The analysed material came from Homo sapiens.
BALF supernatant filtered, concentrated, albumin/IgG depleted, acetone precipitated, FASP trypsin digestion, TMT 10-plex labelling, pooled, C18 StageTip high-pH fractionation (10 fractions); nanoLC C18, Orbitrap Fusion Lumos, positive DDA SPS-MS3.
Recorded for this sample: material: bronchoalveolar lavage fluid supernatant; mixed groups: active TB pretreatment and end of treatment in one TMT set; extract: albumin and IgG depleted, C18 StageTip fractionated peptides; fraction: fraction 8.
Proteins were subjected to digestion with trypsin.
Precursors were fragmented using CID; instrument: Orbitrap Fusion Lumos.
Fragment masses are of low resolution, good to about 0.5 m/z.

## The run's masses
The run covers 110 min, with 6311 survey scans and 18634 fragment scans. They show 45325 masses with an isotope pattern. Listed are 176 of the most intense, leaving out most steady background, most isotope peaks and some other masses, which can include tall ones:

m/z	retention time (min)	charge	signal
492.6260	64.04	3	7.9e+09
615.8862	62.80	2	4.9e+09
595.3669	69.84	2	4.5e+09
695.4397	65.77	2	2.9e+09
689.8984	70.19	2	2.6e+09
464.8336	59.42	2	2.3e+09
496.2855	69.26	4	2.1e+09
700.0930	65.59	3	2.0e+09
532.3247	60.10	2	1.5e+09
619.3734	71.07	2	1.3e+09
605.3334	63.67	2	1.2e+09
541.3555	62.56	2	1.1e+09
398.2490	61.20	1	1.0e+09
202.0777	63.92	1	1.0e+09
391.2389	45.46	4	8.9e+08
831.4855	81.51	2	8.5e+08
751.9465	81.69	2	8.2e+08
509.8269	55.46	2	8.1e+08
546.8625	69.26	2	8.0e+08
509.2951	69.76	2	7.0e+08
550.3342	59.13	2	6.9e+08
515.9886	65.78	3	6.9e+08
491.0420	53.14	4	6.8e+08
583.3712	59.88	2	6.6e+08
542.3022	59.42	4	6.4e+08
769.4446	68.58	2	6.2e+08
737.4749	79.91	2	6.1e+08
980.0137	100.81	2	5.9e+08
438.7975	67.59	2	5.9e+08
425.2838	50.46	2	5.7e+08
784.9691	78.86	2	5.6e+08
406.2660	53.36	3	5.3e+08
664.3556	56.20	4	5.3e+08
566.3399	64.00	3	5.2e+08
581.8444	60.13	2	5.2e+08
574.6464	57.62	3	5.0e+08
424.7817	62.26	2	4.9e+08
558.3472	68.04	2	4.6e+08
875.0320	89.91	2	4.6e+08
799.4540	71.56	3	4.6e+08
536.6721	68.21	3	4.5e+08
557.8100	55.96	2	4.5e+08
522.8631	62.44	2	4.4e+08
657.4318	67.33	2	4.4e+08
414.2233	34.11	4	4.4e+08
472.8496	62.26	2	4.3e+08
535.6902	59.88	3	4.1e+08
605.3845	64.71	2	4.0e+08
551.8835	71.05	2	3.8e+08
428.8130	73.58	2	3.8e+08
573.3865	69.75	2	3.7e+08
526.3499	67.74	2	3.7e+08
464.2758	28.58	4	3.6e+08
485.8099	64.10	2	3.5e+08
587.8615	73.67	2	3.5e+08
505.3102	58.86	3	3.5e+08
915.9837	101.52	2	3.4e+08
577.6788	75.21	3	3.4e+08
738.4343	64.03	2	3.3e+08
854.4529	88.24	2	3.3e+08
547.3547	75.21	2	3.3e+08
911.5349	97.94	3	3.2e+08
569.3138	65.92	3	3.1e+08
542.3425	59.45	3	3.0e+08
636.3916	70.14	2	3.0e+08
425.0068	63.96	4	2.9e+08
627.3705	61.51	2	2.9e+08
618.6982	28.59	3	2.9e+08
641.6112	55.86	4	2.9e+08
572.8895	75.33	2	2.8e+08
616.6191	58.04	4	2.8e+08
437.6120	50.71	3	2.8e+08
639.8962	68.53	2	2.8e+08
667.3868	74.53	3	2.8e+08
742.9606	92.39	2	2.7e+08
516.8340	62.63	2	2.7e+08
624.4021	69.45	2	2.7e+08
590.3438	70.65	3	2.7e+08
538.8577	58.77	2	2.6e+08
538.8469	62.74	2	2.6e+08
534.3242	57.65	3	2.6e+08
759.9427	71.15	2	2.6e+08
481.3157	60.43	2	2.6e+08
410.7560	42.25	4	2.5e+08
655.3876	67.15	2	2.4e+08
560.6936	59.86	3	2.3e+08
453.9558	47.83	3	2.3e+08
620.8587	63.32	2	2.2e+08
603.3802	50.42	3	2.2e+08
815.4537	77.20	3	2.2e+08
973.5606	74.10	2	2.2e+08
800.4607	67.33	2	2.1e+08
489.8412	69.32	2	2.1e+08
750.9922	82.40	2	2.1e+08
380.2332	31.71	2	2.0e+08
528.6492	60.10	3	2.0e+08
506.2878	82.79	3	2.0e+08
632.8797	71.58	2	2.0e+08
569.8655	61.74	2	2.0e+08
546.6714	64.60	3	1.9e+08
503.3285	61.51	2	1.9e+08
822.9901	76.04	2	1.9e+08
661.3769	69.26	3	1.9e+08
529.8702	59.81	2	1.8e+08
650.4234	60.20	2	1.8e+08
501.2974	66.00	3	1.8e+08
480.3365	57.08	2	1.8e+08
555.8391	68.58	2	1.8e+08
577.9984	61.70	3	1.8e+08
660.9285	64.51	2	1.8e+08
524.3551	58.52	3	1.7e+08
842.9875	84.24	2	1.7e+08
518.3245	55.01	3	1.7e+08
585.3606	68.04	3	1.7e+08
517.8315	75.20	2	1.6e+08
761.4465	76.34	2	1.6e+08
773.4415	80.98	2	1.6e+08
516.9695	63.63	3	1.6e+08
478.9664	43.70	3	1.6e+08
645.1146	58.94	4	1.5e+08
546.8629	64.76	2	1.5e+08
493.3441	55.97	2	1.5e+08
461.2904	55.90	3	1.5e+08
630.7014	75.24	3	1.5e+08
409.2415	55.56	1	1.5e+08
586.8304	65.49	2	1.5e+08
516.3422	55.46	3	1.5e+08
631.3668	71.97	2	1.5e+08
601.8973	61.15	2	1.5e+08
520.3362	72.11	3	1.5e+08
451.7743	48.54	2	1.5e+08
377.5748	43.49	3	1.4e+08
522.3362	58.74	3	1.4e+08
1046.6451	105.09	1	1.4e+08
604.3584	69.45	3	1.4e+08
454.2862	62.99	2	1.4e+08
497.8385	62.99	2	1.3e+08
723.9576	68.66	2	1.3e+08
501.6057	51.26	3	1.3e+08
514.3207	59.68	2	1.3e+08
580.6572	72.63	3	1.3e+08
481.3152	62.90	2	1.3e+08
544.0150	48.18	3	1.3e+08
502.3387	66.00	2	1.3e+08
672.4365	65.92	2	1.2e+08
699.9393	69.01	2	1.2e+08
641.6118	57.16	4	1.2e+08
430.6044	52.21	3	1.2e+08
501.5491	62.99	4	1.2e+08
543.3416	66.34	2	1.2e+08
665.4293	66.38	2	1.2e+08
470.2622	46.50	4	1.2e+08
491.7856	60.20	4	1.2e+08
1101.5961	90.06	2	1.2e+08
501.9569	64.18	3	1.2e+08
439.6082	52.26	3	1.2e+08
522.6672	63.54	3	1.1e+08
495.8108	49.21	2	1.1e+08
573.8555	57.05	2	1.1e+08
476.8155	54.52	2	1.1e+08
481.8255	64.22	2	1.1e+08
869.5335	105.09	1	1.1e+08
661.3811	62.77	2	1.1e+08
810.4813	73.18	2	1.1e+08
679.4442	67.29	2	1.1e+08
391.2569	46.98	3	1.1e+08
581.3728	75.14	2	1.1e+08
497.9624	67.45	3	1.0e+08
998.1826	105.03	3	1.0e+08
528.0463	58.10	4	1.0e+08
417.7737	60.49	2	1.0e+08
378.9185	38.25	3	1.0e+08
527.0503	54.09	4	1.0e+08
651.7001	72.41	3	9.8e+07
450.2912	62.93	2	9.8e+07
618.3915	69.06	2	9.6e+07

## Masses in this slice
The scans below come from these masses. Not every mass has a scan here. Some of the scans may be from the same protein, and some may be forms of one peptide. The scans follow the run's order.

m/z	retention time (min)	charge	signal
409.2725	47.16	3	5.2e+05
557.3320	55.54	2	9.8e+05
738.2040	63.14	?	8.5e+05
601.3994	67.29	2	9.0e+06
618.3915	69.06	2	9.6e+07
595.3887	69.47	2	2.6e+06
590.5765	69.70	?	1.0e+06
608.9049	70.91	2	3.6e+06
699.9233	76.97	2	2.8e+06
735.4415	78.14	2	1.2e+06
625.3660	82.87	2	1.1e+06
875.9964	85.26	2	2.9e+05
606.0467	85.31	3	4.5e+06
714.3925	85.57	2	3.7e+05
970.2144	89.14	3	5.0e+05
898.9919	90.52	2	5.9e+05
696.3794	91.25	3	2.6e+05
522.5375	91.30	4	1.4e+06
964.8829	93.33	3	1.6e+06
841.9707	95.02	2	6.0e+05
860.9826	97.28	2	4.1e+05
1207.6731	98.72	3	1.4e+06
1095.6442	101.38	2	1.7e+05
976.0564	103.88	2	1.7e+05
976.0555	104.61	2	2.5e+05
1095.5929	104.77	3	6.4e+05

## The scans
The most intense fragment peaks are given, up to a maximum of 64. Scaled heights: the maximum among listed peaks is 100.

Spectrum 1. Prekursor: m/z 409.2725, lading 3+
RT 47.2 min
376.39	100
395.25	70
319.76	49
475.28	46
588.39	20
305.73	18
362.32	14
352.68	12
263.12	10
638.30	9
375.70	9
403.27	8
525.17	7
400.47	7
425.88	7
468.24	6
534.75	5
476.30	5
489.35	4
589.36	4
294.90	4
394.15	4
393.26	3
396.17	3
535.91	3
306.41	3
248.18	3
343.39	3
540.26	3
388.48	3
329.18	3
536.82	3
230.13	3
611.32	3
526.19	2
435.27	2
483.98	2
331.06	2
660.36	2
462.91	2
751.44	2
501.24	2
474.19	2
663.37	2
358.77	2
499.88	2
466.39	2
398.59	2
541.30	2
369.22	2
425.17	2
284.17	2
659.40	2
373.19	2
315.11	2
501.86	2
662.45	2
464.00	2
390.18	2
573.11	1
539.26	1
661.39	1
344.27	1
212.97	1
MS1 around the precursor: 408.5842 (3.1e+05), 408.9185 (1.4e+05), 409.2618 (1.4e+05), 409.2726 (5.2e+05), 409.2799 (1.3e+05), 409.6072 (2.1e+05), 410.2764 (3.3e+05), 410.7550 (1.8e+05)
Top hit: (tmt)-THGLLVK(tmt)
Confidence: 98%
Protein: Alpha-2-macroglobulin (A2M, P01023)
Marked peaks:
263.12 → b3++
319.76 → b4++
376.39 → b5++
425.88 → b6++
468.24 → b2
475.28 → y2
476.30 → y2 isotope
525.17 → b3
526.19 → b3 isotope
588.39 → y3
589.36 → y3 isotope
638.30 → b4
751.44 → b5

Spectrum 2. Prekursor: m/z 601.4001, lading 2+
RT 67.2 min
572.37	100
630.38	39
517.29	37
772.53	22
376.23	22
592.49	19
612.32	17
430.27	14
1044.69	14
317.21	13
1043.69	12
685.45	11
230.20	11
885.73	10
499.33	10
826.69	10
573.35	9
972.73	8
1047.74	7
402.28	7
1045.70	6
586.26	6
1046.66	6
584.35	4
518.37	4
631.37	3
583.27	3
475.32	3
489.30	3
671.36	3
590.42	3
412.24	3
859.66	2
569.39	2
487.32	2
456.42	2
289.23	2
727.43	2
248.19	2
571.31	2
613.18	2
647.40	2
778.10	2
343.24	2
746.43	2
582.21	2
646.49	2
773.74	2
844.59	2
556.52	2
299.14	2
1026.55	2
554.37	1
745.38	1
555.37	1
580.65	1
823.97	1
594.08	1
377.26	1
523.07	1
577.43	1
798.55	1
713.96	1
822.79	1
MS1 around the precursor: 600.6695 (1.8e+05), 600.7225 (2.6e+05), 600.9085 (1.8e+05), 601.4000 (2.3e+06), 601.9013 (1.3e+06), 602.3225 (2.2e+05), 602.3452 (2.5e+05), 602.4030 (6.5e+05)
Top hit: (tmt)-SISIPVK(tmt)
Confidence: 99%
Protein: Alpha-2-macroglobulin (A2M, P01023) (or a close relative)
Marked peaks:
289.23 → a1
317.21 → b1
376.23 → y1
377.26 → y1 isotope
402.28 → a2
412.24 → b2-H2O
430.27 → b2
475.32 → y2
489.30 → a3
499.33 → b3-H2O
517.29 → b3
518.37 → b3 isotope
572.37 → y3
573.35 → y3 isotope
592.49 → prec-H2O++
612.32 → b4-H2O
613.18 → b4-H2O isotope
630.38 → b4
631.37 → b4 isotope
685.45 → y4
727.43 → b5
772.53 → y5
826.69 → b6
885.73 → y6

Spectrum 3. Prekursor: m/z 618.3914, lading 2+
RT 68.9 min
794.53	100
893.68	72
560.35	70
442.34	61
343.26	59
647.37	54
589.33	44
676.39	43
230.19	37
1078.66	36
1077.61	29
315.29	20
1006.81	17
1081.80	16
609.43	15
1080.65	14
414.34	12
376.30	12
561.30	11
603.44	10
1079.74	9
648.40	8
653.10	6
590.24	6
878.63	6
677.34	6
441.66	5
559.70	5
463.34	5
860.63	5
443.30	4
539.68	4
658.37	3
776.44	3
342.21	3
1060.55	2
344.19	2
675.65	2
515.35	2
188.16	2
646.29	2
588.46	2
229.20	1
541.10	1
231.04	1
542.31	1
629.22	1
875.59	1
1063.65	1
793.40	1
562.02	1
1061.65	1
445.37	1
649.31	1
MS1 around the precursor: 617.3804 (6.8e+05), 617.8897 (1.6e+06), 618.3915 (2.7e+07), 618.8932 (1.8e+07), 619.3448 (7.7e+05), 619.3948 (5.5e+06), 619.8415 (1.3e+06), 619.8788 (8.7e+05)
Top hit: (tmt)-LVFSPSK(tmt)
Confidence: 99%
Protein: Alpha-2-macroglobulin (A2M, P01023)
Marked peaks:
315.29 → a1
343.26 → b1
376.30 → y1
414.34 → a2
442.34 → b2
443.30 → b2 isotope
463.34 → y2
560.35 → y3
589.33 → b3
590.24 → b3 isotope
609.43 → prec-H2O++
647.37 → y4
648.40 → y4 isotope
658.37 → b4-H2O
676.39 → b4
677.34 → b4 isotope
776.44 → y5-H2O
794.53 → y5
860.63 → b6
893.68 → y6

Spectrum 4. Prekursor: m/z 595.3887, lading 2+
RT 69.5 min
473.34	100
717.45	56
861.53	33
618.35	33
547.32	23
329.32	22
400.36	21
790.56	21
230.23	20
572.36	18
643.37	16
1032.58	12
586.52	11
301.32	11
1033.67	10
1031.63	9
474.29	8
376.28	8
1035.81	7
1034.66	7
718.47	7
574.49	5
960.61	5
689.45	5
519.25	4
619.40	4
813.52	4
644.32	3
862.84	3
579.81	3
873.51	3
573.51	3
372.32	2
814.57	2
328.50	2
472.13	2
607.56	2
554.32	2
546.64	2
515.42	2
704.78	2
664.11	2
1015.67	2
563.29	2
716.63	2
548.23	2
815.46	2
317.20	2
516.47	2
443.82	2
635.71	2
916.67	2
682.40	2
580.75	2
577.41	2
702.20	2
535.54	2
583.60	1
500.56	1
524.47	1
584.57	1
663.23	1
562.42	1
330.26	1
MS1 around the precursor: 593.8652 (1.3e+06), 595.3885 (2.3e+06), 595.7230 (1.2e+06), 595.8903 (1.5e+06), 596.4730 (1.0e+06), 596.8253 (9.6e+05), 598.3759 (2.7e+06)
Top hit: (tmt)-VAFAVPK(tmt)
Confidence: 99%
Protein: Alpha-2-macroglobulin (A2M, P01023)
Marked peaks:
301.32 → a1
329.32 → b1
372.32 → a2
376.28 → y1
400.36 → b2
473.34 → y2
474.29 → y2 isotope
519.25 → a3
547.32 → b3
548.23 → b3 isotope
554.32 → y3-H2O
572.36 → y3
573.51 → y3 isotope
586.52 → prec-H2O++
618.35 → b4
619.40 → b4 isotope
643.37 → y4
644.32 → y4 isotope
689.45 → a5
717.45 → b5
718.47 → b5 isotope
790.56 → y5
861.53 → y6

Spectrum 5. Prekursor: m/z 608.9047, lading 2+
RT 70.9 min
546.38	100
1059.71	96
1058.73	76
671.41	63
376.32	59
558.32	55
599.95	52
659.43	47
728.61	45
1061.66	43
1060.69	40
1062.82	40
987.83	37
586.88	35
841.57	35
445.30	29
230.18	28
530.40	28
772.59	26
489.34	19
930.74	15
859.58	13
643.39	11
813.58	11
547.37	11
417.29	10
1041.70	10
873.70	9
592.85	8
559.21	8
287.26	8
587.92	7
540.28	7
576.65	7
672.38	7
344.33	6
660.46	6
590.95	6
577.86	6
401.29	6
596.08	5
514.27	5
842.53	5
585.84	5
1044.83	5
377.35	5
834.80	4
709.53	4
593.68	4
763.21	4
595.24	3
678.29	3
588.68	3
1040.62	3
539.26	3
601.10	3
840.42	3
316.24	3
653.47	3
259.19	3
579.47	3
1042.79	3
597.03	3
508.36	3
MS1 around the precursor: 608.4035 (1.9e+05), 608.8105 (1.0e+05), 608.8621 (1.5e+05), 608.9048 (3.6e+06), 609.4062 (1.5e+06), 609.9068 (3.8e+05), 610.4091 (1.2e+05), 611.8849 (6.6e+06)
Top hit: (tmt)-GGTLLGLK(tmt)
Confidence: 99%
Protein: Alpha-2-macroglobulin (A2M, P01023)
Marked peaks:
259.19 → a1
287.26 → b1
316.24 → a2
344.33 → b2
376.32 → y1
377.35 → y1 isotope
417.29 → a3
445.30 → b3
489.34 → y2
530.40 → a4
540.28 → b4-H2O
546.38 → y3
547.37 → y3 isotope
558.32 → b4
559.21 → b4 isotope
599.95 → prec-H2O++
643.39 → a5
653.47 → b5-H2O
659.43 → y4
660.46 → y4 isotope
671.41 → b5
672.38 → b5 isotope
728.61 → b6
772.59 → y5
813.58 → a7
841.57 → b7
842.53 → b7 isotope
873.70 → y6
930.74 → y7

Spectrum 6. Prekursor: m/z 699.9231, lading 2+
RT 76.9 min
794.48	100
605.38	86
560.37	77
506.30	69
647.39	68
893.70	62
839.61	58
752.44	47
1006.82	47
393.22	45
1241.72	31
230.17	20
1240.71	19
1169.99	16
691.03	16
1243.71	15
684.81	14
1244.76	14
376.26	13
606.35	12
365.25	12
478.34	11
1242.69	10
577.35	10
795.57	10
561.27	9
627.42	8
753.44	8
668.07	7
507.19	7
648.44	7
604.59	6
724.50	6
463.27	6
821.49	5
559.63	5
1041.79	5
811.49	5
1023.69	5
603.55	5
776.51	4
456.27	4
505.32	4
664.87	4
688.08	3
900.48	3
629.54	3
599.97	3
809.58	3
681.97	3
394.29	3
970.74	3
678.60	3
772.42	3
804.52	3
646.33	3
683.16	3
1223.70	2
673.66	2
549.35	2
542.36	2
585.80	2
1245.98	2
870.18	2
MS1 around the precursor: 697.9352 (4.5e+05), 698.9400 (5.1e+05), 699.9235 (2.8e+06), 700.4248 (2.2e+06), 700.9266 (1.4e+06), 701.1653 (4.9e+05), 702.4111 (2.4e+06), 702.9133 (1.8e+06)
Relative to scan 3, the neutral mass is about 163.06 Da heavier. Shared peaks include that scan's y1, y2, y3, y4, y5 and y6. Shifted by that mass: that scan's b1 to 506.30 (b2 here), b2 to 605.38 (b3 here), b3 to 752.44 (b4 here), b4 to 839.61 (b5 here), b6 to 1023.69 (b7 here).
Top hit: (tmt)-YLVFSPSK(tmt)
Confidence: 99%
Protein: Alpha-2-macroglobulin (A2M, P01023)
Marked peaks:
365.25 → a1
376.26 → y1
393.22 → b1
394.29 → b1 isotope
463.27 → y2
478.34 → a2
506.30 → b2
507.19 → b2 isotope
542.36 → y3-H2O
560.37 → y3
561.27 → y3 isotope
577.35 → a3
605.38 → b3
606.35 → b3 isotope
647.39 → y4
648.44 → y4 isotope
691.03 → prec-H2O++
724.50 → a4
752.44 → b4
753.44 → b4 isotope
776.51 → y5-H2O
794.48 → y5
795.57 → y5 isotope
811.49 → a5
821.49 → b5-H2O
839.61 → b5
893.70 → y6
1006.82 → y7
1023.69 → b7

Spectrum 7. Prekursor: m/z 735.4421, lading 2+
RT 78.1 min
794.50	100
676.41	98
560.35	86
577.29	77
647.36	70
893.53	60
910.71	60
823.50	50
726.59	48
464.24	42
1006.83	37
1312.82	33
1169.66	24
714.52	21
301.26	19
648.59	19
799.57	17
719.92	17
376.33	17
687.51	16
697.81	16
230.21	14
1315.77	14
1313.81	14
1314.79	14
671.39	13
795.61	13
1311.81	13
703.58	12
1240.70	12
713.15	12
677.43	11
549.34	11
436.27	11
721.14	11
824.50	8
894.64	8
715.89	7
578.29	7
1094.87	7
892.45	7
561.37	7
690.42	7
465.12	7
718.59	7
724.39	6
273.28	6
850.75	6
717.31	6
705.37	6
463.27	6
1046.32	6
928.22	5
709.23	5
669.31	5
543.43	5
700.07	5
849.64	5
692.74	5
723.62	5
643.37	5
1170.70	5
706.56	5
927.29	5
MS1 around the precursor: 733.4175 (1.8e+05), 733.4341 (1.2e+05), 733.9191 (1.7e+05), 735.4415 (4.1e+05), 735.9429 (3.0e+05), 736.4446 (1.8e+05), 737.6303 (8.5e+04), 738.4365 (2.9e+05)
Relative to scan 6, the neutral mass is about 71.04 Da heavier. Shared peaks include that scan's y1, y2, y3, y4, y5, y6 and y7. Moved by the same mass: scan 6's b1 to 464.24 (b2 here), b2 to 577.29 (b3 here), b3 to 676.41 (b4 here), b4 to 823.50 (b5 here), b5 to 910.71 (b6 here).
Top hit: (tmt)-AYLVFSPSK(tmt)
Confidence: 99%
Protein: Alpha-2-macroglobulin (A2M, P01023)
Marked peaks:
273.28 → a1
301.26 → b1
376.33 → y1
436.27 → a2
463.27 → y2
464.24 → b2
465.12 → b2 isotope
543.43 → y3-NH3
549.34 → a3
560.35 → y3
561.37 → y3 isotope
577.29 → b3
578.29 → b3 isotope
647.36 → y4
676.41 → b4
677.43 → b4 isotope
726.59 → prec-H2O++
794.50 → y5
795.61 → y5 isotope
823.50 → b5
824.50 → b5 isotope
892.45 → b6-H2O
893.53 → y6
894.64 → y6 isotope
910.71 → b6
1006.83 → y7
1169.66 → y8
1170.70 → y8 isotope

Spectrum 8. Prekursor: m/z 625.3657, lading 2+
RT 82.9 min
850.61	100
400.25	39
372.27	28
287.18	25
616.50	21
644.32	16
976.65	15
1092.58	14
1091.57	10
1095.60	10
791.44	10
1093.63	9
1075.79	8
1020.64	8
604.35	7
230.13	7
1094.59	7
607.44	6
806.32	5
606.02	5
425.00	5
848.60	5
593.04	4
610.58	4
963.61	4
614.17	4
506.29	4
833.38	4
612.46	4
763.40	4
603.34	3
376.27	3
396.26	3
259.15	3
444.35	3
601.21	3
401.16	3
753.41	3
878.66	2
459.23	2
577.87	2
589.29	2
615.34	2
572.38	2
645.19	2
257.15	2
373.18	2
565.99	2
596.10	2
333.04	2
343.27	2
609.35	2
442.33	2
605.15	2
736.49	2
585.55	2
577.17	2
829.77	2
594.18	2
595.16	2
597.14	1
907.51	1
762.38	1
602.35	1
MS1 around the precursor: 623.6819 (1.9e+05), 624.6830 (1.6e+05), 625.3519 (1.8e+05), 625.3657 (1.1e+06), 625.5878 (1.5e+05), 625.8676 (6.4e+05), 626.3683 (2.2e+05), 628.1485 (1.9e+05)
Top hit: (tmt)-GIPFFGQVR
Confidence: 99%
Protein: Alpha-2-macroglobulin (A2M, P01023)
Marked peaks:
230.13 → y4++
257.15 → y2-NH3
259.15 → a1
287.18 → b1
372.27 → a2
400.25 → b2
401.16 → b2 isotope
459.23 → y4
589.29 → y5-NH3
616.50 → prec-H2O++
644.32 → b4
645.19 → b4 isotope
753.41 → y6
791.44 → b5
833.38 → y7-NH3
848.60 → b6
850.61 → y7
963.61 → y8
976.65 → b7
1075.79 → b8

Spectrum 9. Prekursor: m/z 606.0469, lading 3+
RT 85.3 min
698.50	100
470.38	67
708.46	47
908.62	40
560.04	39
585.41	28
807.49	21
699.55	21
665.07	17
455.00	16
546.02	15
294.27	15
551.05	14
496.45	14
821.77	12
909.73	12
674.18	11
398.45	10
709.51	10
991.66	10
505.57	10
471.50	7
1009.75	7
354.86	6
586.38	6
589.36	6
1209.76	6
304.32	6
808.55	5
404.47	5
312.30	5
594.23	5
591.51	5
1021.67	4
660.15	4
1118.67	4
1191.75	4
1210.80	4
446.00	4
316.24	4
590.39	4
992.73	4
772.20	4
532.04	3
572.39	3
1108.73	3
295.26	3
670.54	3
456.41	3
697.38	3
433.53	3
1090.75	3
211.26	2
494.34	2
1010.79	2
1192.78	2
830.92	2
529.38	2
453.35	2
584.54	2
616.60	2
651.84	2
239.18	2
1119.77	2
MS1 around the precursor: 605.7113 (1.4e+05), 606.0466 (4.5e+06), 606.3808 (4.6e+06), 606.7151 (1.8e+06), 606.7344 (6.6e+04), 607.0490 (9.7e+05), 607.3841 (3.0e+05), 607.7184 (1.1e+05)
Top hit: (tmt)-LLEIPLTVTHPVVR
Confidence: 99%
Protein: Alpha-2-macroglobulin (A2M, P01023)
Marked peaks:
304.32 → y5++
354.86 → y6++
398.45 → b5++
404.47 → y7++
453.35 → y4-NH3
456.41 → b2
470.38 → y4
471.50 → y4 isotope
496.45 → b7-H2O++
505.57 → b7++
546.02 → b8-H2O++
551.05 → y10-H2O++
560.04 → y10++
585.41 → b3
586.38 → b3 isotope
589.36 → y5-H2O
616.60 → y11++
665.07 → b10-H2O++
670.54 → a4
674.18 → b10++
698.50 → b4
699.55 → b4 isotope
708.46 → y6
709.51 → y6 isotope
772.20 → b12++
807.49 → y7
808.55 → y7 isotope
821.77 → b13++
908.62 → b6 or y8
991.66 → b7-H2O
992.73 → b7-H2O isotope
1009.75 → b7
1010.79 → b7 isotope
1021.67 → y9
1090.75 → b8-H2O
1108.73 → b8
1118.67 → y10
1119.77 → y10 isotope
1191.75 → b9-H2O
1192.78 → b9-H2O isotope
1209.76 → b9
1210.80 → b9 isotope

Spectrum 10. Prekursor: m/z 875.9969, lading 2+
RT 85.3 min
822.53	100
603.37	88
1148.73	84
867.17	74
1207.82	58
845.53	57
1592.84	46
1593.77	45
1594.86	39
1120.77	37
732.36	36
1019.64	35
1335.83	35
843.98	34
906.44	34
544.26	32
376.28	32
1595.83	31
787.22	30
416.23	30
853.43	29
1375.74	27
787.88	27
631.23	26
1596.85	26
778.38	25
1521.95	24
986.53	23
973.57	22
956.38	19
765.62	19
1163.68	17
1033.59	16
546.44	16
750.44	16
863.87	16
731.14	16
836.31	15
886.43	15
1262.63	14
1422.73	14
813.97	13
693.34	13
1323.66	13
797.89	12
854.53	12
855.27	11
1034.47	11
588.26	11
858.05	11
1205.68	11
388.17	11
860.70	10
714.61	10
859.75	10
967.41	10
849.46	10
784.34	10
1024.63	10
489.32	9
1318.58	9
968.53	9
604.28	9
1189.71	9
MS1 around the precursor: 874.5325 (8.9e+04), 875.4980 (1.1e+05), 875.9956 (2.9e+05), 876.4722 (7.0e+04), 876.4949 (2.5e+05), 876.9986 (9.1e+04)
Top hit: (tmt)-WQSFQLEGGLK(tmt)
Confidence: 99%
Protein: Alpha-2-macroglobulin (A2M, P01023)
Marked peaks:
376.28 → y1
388.17 → a1
416.23 → b1
489.32 → y2
544.26 → b2
546.44 → y3
603.37 → y4 or a3
631.23 → b3
732.36 → y5
750.44 → a4
778.38 → b4
845.53 → y6
867.17 → prec-H2O++
906.44 → b5
973.57 → y7
1019.64 → b6
1120.77 → y8
1148.73 → b7
1189.71 → y9-H2O
1205.68 → b8
1207.82 → y9
1262.63 → b9
1335.83 → y10
1375.74 → b10

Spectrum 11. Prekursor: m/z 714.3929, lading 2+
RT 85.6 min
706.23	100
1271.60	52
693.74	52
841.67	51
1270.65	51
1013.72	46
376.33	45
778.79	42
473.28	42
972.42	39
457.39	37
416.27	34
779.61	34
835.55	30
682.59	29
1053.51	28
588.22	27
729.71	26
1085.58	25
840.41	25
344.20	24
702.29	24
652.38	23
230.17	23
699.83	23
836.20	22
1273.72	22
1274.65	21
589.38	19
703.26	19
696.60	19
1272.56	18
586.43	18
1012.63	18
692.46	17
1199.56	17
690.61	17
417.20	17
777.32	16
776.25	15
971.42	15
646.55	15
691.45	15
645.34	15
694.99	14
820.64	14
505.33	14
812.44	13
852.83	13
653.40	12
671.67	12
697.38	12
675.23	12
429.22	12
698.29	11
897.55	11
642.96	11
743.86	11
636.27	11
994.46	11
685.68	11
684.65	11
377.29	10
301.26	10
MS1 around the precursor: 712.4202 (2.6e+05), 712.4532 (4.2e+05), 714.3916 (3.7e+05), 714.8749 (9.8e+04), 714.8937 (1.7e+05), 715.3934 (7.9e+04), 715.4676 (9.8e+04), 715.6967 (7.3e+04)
Top hit: (tmt)-NLMGMFEK(tmt)
Confidence: 99%
Protein: Rab GDP dissociation inhibitor alpha (GDI1, P31150)
Marked peaks:
344.20 → b1
376.33 → y1
377.29 → y1 isotope
429.22 → a2
457.39 → b2
505.33 → y2
588.22 → b3
645.34 → b4
652.38 → y3
653.40 → y3 isotope
706.23 → prec-NH3++
776.25 → b5
840.41 → y5
971.42 → y6

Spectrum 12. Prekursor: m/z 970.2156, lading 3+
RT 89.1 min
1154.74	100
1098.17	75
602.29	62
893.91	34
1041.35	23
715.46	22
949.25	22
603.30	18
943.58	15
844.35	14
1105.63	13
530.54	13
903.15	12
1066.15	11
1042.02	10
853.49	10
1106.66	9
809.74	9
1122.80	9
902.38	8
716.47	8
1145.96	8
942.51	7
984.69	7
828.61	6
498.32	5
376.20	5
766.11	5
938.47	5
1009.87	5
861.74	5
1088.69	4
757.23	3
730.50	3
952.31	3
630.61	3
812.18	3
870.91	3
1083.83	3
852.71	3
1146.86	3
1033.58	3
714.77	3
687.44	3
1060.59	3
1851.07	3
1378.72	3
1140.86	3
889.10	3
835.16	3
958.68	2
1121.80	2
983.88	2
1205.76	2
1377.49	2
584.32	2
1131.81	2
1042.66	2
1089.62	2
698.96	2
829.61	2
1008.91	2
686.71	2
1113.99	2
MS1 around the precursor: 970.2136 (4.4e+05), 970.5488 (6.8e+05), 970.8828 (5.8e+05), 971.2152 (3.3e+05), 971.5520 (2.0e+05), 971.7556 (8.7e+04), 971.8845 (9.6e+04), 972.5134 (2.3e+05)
Top hit: (tmt)-LM(ox)K(tmt)PDAELSASSVYNLLPEK(tmt)
Confidence: 90%
Runners-up: (tmt)-LMK(tmt)P(ox)DAELSASSVYNLLPEK(tmt) (10%)
The peaks do not settle the modification site.
Protein: Alpha-2-macroglobulin (A2M, P01023)
Marked peaks (best match):
376.20 → y1
530.54 → b5++
584.32 → y3-H2O
602.29 → y3
603.30 → y3 isotope
630.61 → b7++
715.46 → y4
716.47 → y4 isotope
730.50 → b9++
766.11 → b10++
809.74 → b11++
828.61 → y5
844.35 → b12-H2O++ or b12-NH3++
893.91 → b13-H2O++ or b13-NH3++
902.38 → b13++
942.51 → y6
983.88 → b14++
1041.35 → b15++
1042.66 → b5-NH3
1105.63 → y7
1106.66 → y7 isotope
1378.72 → y10

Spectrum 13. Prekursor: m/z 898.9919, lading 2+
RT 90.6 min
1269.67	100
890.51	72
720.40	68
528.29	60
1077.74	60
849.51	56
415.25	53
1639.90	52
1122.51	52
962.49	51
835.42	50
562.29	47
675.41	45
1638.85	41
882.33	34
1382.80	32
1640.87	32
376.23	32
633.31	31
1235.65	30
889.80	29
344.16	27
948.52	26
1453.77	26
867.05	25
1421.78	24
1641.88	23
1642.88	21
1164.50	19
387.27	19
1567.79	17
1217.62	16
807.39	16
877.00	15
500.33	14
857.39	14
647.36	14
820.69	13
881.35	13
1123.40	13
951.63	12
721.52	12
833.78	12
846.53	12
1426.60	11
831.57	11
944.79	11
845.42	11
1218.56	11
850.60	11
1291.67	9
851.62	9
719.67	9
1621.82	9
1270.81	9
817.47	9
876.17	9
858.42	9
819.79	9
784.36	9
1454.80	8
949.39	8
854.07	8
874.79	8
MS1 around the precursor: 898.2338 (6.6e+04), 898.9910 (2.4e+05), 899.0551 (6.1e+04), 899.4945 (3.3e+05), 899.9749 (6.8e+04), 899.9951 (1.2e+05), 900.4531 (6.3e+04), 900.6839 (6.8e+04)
Top hit: (tmt)-NALFC(cam)LESAWK(tmt)
Confidence: 99%
Protein: Alpha-2-macroglobulin (A2M, P01023)
Marked peaks:
344.16 → b1
376.23 → y1
387.27 → a2
415.25 → b2
500.33 → a3
528.29 → b3
562.29 → y2
633.31 → y3
647.36 → a4
675.41 → b4
720.40 → y4
721.52 → y4 isotope
807.39 → a5
817.47 → b5-H2O
835.42 → b5
849.51 → y5
850.60 → y5 isotope
889.80 → prec-H2O++
948.52 → b6
949.39 → b6 isotope
962.49 → y6
1122.51 → y7
1123.40 → y7 isotope
1164.50 → b8
1217.62 → b9-H2O
1235.65 → b9
1269.67 → y8
1270.81 → y8 isotope
1382.80 → y9
1421.78 → b10
1453.77 → y10
1454.80 → y10 isotope

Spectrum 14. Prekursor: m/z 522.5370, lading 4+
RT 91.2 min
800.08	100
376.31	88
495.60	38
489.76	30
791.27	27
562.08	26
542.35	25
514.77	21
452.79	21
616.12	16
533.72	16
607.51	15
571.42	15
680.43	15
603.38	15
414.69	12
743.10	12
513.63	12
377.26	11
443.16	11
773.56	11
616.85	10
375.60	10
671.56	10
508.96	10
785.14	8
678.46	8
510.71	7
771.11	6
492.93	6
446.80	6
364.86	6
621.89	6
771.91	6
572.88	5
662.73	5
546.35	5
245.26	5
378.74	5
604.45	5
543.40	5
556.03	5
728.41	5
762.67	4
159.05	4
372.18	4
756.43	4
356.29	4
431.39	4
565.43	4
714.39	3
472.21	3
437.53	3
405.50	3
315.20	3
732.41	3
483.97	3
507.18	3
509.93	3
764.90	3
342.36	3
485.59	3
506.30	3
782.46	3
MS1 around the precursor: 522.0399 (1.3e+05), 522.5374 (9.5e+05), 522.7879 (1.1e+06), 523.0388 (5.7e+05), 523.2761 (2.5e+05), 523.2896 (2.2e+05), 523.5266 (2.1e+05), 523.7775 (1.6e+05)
Top hit: (tmt)-IAQWQSFQLEGGLK(tmt) with an aluminium ion in place of three protons (+23.958 Da); the site is not settled
Confidence: 90%
Protein: Alpha-2-macroglobulin (A2M, P01023)
Marked peaks:
159.05 → imm. W
315.20 → a1
376.31 → y1
377.26 → y1 isotope
542.35 → b3
543.40 → b3 isotope
546.35 → y3
572.88 → y8++
603.38 → y4
604.45 → y4 isotope
607.51 → y9-H2O++
671.56 → y10-H2O++
680.43 → y10++
728.41 → b4
743.10 → b10++
756.43 → y5
773.56 → y11++
800.08 → b12++

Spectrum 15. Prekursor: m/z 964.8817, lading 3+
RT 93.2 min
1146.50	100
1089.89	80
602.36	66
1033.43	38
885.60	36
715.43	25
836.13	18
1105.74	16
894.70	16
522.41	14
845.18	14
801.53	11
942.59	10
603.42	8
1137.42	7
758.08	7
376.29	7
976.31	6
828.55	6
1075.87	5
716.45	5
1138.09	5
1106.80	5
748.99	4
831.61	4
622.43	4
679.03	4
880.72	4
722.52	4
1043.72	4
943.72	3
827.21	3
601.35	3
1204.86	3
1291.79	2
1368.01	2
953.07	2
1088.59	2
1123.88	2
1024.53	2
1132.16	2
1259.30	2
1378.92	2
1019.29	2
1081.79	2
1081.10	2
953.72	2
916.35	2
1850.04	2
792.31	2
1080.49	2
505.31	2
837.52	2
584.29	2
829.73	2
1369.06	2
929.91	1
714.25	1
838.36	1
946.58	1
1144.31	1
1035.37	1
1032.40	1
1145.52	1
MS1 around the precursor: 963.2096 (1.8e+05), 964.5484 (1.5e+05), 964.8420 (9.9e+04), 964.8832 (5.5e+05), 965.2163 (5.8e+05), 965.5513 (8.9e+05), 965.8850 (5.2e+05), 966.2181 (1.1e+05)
Compared with scan 12, this peptide measures about 16.00 Da lighter. Recurring here: scan 12's y1, y3, y4, y5, y6 and y7. Moved by the same mass, divided by the ion's charge: scan 12's b5++ to 522.41, b7++ to 622.43, b9++ to 722.52, b10++ to 758.08, b11++ to 801.53.
Top hit: (tmt)-LMK(tmt)PDAELSASSVYNLLPEK(tmt)
Confidence: 99%
Protein: Alpha-2-macroglobulin (A2M, P01023)
Marked peaks:
376.29 → y1
505.31 → y2
522.41 → b5++
602.36 → y3
603.42 → y3 isotope
622.43 → b7++
679.03 → b8++
715.43 → y4
722.52 → b9++
748.99 → b10-H2O++
758.08 → b10++
801.53 → b11++
828.55 → y5
829.73 → y5 isotope
831.61 → b3
836.13 → b12-H2O++
845.18 → b12++
885.60 → b13-H2O++
894.70 → b13++
942.59 → y6
943.72 → y6 isotope
976.31 → b14++
1033.43 → b15++
1043.72 → b5
1088.59 → y7-NH3
1089.89 → b16++
1105.74 → y7
1106.80 → y7 isotope
1146.50 → b17++
1204.86 → y8
1291.79 → y9
1850.04 → y15

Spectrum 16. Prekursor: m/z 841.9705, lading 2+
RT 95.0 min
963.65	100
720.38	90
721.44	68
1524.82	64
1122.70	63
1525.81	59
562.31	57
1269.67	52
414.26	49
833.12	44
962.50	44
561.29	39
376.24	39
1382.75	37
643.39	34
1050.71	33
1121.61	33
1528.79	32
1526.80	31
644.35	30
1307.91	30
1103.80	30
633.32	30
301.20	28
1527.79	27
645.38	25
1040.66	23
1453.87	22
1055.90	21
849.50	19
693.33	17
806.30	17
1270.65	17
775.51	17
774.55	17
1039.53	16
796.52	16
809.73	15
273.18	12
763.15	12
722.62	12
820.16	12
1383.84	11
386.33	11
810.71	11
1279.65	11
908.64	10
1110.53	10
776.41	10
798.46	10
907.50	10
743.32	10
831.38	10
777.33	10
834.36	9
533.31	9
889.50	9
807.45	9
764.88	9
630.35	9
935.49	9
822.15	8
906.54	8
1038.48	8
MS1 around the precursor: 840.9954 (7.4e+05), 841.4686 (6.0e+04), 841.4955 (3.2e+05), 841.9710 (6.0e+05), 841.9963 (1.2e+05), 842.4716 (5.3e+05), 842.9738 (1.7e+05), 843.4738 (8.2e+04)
Compared with scan 13, this peptide measures about 114.04 Da lighter. Shared peaks include that scan's y2, y3, y4, y5, y6, y7, y8 and y9. Shifted by that mass: scan 13's b2 to 301.20 (b1 here), b3 to 414.26 (b2 here), b4 to 561.29 (b3 here), b8 to 1050.71 (b7 here), b9 to 1121.61 (b8 here).
Top hit: (tmt)-ALFC(cam)LESAWK(tmt)
Confidence: 99%
Protein: Alpha-2-macroglobulin (A2M, P01023)
Marked peaks:
273.18 → a1
301.20 → b1
376.24 → y1
386.33 → a2
414.26 → b2
533.31 → a3
561.29 → b3
562.31 → y2
633.32 → y3
693.33 → a4
720.38 → y4
831.38 → y5-H2O
833.12 → prec-H2O++
849.50 → y5
962.50 → y6
963.65 → b6
1050.71 → b7
1121.61 → b8
1122.70 → y7
1269.67 → y8
1270.65 → y8 isotope
1307.91 → b9
1382.75 → y9
1383.84 → y9 isotope

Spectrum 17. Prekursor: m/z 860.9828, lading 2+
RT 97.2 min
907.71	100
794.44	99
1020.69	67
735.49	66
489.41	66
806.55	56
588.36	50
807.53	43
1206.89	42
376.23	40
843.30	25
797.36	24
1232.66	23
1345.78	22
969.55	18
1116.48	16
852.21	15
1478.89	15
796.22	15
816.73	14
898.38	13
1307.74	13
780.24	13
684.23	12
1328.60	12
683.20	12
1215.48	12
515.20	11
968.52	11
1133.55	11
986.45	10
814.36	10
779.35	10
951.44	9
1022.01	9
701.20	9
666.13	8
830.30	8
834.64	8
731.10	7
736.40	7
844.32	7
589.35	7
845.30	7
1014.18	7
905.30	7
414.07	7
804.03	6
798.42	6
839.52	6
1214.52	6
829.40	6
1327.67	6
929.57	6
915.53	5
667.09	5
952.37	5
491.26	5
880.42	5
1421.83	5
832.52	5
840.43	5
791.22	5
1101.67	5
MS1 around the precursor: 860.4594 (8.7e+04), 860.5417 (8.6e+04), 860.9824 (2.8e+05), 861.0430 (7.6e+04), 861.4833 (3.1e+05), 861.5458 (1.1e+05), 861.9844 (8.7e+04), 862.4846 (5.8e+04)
Top hit: NQGNTWLTAFVLK(tmt)
Confidence: 99%
Protein: Alpha-2-macroglobulin (A2M, P01023) (or a close relative)
Marked peaks:
376.23 → y1
414.07 → b4
489.41 → y2
515.20 → b5
588.36 → y3
589.35 → y3 isotope
684.23 → b6-NH3
701.20 → b6
731.10 → y11-H2O++
735.49 → y4
736.40 → y4 isotope
797.36 → b7-NH3
798.42 → b7-NH3 isotope
804.03 → y12++
806.55 → y5
814.36 → b7
852.21 → prec-H2O++
898.38 → b8-NH3
907.71 → y6
915.53 → b8
968.52 → b9-H2O
969.55 → b9-NH3
986.45 → b9
1020.69 → y7
1116.48 → b10-NH3
1133.55 → b10
1206.89 → y8
1214.52 → b11-H2O
1232.66 → b11
1307.74 → y9
1327.67 → b12-H2O
1328.60 → b12-NH3
1345.78 → b12
1421.83 → y10
1478.89 → y11

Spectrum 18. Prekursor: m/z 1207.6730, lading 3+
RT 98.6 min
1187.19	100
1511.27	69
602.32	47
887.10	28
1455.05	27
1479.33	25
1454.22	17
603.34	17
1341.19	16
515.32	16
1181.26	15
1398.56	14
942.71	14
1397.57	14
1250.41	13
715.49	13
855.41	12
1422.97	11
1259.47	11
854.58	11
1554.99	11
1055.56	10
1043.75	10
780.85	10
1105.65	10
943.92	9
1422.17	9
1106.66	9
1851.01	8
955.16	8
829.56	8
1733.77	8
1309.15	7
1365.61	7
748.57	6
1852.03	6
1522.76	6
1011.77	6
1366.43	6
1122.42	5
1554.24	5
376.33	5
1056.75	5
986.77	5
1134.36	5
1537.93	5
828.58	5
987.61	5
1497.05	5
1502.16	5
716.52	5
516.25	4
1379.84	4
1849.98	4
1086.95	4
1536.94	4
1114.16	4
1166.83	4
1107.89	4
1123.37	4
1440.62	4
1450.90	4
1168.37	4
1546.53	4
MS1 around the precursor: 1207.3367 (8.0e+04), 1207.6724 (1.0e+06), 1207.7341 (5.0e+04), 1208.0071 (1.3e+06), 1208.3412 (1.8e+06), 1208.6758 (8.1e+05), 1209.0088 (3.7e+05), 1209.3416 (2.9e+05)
Compared with scan 12, this peptide measures about 712.37 Da heavier. Shared peaks include scan 12's y1, y3, y4, y5 and y7. Shifted by that mass, divided by the ion's charge: scan 12's b7++ to 986.77 (b14++ here), b9++ to 1086.95 (b16++ here), b10++ to 1122.42 (b17++ here), b15++ to 1397.57 (b22++ here).
Top hit: (tmt)-AVDQSVLLM(ox)K(tmt)PDAELSASSVYNLLPEK(tmt)
Confidence: 99%
Protein: Alpha-2-macroglobulin (A2M, P01023)
Marked peaks:
376.33 → y1
515.32 → b3
516.25 → b3 isotope
602.32 → y3
603.34 → y3 isotope
715.49 → y4
716.52 → y4 isotope
780.85 → b10++
828.58 → y5
829.56 → b6
942.71 → y6 or b7
986.77 → b14++
1055.56 → b8
1056.75 → b8 isotope
1086.95 → b16++
1105.65 → y7
1122.42 → b17++
1397.57 → b22++
1454.22 → b23++
1536.94 → y12
1554.24 → y24++
1849.98 → y15

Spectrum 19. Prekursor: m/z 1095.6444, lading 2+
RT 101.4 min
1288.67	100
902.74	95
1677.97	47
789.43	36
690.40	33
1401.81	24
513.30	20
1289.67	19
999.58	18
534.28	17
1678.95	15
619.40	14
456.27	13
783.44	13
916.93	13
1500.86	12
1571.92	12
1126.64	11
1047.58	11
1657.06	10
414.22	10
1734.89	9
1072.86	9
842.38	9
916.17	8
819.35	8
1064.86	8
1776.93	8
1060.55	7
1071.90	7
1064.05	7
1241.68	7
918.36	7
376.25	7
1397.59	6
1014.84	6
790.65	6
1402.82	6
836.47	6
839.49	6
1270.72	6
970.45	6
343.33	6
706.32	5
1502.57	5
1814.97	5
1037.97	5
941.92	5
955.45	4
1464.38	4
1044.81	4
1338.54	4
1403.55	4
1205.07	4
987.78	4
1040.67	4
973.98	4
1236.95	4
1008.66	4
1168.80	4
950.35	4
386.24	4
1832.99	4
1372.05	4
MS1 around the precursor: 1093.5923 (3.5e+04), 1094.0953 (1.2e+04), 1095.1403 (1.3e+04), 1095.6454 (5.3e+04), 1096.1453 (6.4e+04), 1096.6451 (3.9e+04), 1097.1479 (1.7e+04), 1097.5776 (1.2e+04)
Top hit: (tmt)-LIYAVLPTGDVIGDSAK(tmt)
Confidence: 99%
Protein: Alpha-2-macroglobulin (A2M, P01023)
Marked peaks:
343.33 → b1
376.25 → y1
456.27 → b2
534.28 → y3
619.40 → b3
690.40 → b4
706.32 → y5
789.43 → b5
819.35 → y6
902.74 → b6
999.58 → b7
1270.72 → y11-H2O
1288.67 → y11
1289.67 → y11 isotope
1401.81 → y12
1402.82 → y12 isotope
1500.86 → y13
1571.92 → y14
1657.06 → b14
1734.89 → y15
1814.97 → b16

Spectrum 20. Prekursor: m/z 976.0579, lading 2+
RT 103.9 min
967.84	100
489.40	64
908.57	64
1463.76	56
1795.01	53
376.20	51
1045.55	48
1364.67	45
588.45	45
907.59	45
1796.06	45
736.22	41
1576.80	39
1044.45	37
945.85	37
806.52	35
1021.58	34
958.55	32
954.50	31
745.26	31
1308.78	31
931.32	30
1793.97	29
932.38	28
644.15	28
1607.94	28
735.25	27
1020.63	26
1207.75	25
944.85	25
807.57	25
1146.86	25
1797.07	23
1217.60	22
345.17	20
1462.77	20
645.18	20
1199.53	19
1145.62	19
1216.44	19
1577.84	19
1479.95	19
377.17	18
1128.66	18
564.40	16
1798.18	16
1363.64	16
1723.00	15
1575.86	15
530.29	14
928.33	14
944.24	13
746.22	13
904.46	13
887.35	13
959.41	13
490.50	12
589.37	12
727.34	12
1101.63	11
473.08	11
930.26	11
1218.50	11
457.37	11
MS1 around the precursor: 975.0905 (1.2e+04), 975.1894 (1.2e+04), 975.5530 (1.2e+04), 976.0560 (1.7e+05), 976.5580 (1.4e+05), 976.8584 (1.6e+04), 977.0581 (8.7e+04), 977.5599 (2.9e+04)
Relative to scan 17, the neutral mass is about 230.15 Da heavier. Shared peaks include scan 17's y1, y2, y3, y4, y5, y6 and y7. Moved by the same mass: that scan's b4 to 644.15, b5 to 745.26, b6 to 931.32, b7 to 1044.45, b8 to 1145.62.
Top hit: (tmt)-N(deam)QGNTWLTAFVLK(tmt)
Confidence: 85%
Runners-up: (tmt)-NQ(deam)GNTWLTAFVLK(tmt) (5%); (tmt)-NQGN(deam)TWLTAFVLK(tmt) (5%)
The peaks do not settle the modification site.
Protein: Alpha-2-macroglobulin (A2M, P01023) (or a close relative)
Marked peaks (best match):
345.17 → b1
376.20 → y1
377.17 → y1 isotope
473.08 → b2
489.40 → y2
490.50 → y2 isotope
530.29 → b3
588.45 → y3
589.37 → y3 isotope
644.15 → b4
727.34 → b5-H2O
735.25 → y4
745.26 → b5
746.22 → b5 isotope
806.52 → y5
907.59 → y6
931.32 → b6
967.84 → prec-NH3++
1020.63 → y7
1044.45 → b7
1145.62 → b8
1199.53 → b9-NH3
1216.44 → b9
1363.64 → b10
1462.77 → b11
1575.86 → b12

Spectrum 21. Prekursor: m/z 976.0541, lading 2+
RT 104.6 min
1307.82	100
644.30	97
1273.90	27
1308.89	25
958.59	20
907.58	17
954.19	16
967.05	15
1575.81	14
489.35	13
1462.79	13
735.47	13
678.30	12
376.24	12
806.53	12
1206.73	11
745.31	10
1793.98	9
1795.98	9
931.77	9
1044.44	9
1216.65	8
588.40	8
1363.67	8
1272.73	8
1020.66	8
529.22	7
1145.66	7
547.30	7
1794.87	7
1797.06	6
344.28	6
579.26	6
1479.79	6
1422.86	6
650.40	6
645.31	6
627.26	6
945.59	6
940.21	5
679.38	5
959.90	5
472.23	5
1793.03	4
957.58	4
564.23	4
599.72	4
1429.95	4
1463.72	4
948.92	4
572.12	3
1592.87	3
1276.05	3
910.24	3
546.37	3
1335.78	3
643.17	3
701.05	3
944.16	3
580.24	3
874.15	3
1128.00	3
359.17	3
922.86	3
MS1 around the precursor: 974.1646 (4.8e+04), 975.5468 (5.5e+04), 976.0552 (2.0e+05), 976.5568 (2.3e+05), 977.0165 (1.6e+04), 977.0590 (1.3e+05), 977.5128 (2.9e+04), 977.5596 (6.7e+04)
Same precursor as scan 20. A modification may sit on another residue here, which would move the fragments between the two sites. Shared peaks include that scan's b12, y1, y2, y3, y4, y5, y6 and y7.
Top hit: (tmt)-NQGN(deam)TWLTAFVLK(tmt)
Confidence: 99%
Protein: Alpha-2-macroglobulin (A2M, P01023) (or a close relative)
Marked peaks:
344.28 → b1
359.17 → y1-NH3
376.24 → y1
472.23 → b2
489.35 → y2
529.22 → b3
588.40 → y3
627.26 → b4-NH3
644.30 → b4
645.31 → b4 isotope
735.47 → y4
745.31 → b5
806.53 → y5
907.58 → y6
967.05 → prec-H2O++
1020.66 → y7
1044.44 → b7
1145.66 → b8
1206.73 → y8
1216.65 → b9
1307.82 → y9
1308.89 → y9 isotope
1335.78 → a10
1363.67 → b10
1422.86 → y10
1462.79 → b11
1463.72 → b11 isotope
1479.79 → y11
1575.81 → b12

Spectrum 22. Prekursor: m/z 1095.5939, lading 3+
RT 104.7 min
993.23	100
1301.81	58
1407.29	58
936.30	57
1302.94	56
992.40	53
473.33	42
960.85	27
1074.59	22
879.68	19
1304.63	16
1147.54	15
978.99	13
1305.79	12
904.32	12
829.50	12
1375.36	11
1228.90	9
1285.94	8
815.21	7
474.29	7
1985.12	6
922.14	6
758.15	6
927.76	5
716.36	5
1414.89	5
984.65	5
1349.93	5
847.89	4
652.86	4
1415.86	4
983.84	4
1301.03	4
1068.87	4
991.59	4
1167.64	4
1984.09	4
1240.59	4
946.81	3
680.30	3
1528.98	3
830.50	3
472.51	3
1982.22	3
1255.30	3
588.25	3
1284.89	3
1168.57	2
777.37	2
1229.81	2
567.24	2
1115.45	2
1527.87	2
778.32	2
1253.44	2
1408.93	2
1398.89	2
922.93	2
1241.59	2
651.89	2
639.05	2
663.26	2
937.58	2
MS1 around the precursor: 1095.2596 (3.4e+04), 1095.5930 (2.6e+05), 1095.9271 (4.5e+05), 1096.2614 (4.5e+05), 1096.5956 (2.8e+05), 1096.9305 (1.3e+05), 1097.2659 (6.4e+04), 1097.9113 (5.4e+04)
Top hit: (tmt)-VVSM(ox)DENFHPLNELIPLVYIQDPK(tmt)
Confidence: 99%
Protein: Alpha-2-macroglobulin (A2M, P01023)
Marked peaks:
473.33 → y2
474.29 → y2 isotope
588.25 → y3
652.86 → b9++
716.36 → y4
777.37 → b5
829.50 → y5
830.50 → y5 isotope
879.68 → b13++
936.30 → b14++
992.40 → b15++ or y6
1074.59 → y7-NH3
1147.54 → b18++
1167.64 → b8
1168.57 → b8 isotope
1228.90 → b19++
1301.81 → y9
1302.94 → y9 isotope
1304.63 → b9
1305.79 → b9 isotope
1414.89 → y10
1415.86 → y10 isotope
1527.87 → y11
1984.09 → b15

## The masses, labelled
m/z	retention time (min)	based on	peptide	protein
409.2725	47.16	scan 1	(tmt)-THGLLVK(tmt)	A2M
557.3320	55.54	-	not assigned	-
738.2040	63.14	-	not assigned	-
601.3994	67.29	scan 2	(tmt)-SISIPVK(tmt)	A2M (or a close relative)
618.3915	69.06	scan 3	(tmt)-LVFSPSK(tmt)	A2M
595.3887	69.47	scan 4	(tmt)-VAFAVPK(tmt)	A2M
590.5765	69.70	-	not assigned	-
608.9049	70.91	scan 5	(tmt)-GGTLLGLK(tmt)	A2M
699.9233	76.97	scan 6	(tmt)-YLVFSPSK(tmt)	A2M
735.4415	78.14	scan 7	(tmt)-AYLVFSPSK(tmt)	A2M
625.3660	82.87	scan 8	(tmt)-GIPFFGQVR	A2M
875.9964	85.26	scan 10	(tmt)-WQSFQLEGGLK(tmt)	A2M
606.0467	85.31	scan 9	(tmt)-LLEIPLTVTHPVVR	A2M
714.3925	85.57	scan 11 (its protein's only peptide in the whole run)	(tmt)-NLMGMFEK(tmt)	GDI1 (rests on one peptide)
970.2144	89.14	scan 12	(tmt)-LM(ox)K(tmt)PDAELSASSVYNLLPEK(tmt) (site uncertain)	A2M
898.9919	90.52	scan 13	(tmt)-NALFC(cam)LESAWK(tmt)	A2M
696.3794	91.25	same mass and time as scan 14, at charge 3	(tmt)-IAQWQSFQLEGGLK(tmt) and an aluminium ion in place of three protons (+23.958 Da), position not fixed by the fragments	A2M
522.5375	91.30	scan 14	(tmt)-IAQWQSFQLEGGLK(tmt) + an aluminium ion in place of three protons (+23.958 Da) (site open)	A2M
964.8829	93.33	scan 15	(tmt)-LMK(tmt)PDAELSASSVYNLLPEK(tmt)	A2M
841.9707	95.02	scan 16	(tmt)-ALFC(cam)LESAWK(tmt)	A2M
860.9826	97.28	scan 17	NQGNTWLTAFVLK(tmt)	A2M (or a close relative)
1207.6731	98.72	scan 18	(tmt)-AVDQSVLLM(ox)K(tmt)PDAELSASSVYNLLPEK(tmt)	A2M
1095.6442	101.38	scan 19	(tmt)-LIYAVLPTGDVIGDSAK(tmt)	A2M
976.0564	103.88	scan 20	(tmt)-N(deam)QGNTWLTAFVLK(tmt) (site uncertain)	A2M (or a close relative)
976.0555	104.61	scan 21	(tmt)-NQGN(deam)TWLTAFVLK(tmt)	A2M (or a close relative)
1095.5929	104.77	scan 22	(tmt)-VVSM(ox)DENFHPLNELIPLVYIQDPK(tmt)	A2M

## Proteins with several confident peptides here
- Scans 1, 2, 3, 4, 5, 6, 7, 8, 9, 10, 12, 13, 14, 15, 16, 17, 18, 19, 20, 21 and 22: 18 peptides of Alpha-2-macroglobulin (A2M, P01023). These scans cover residues 87-93, 148-171, 175-188, 362-370, 448-456, 484-491, 510-516, 525-531, 541-557, 599-625, 1035-1047 and 1109-1133 of its 1474 residues. 2 of the peptides could also come from a close relative.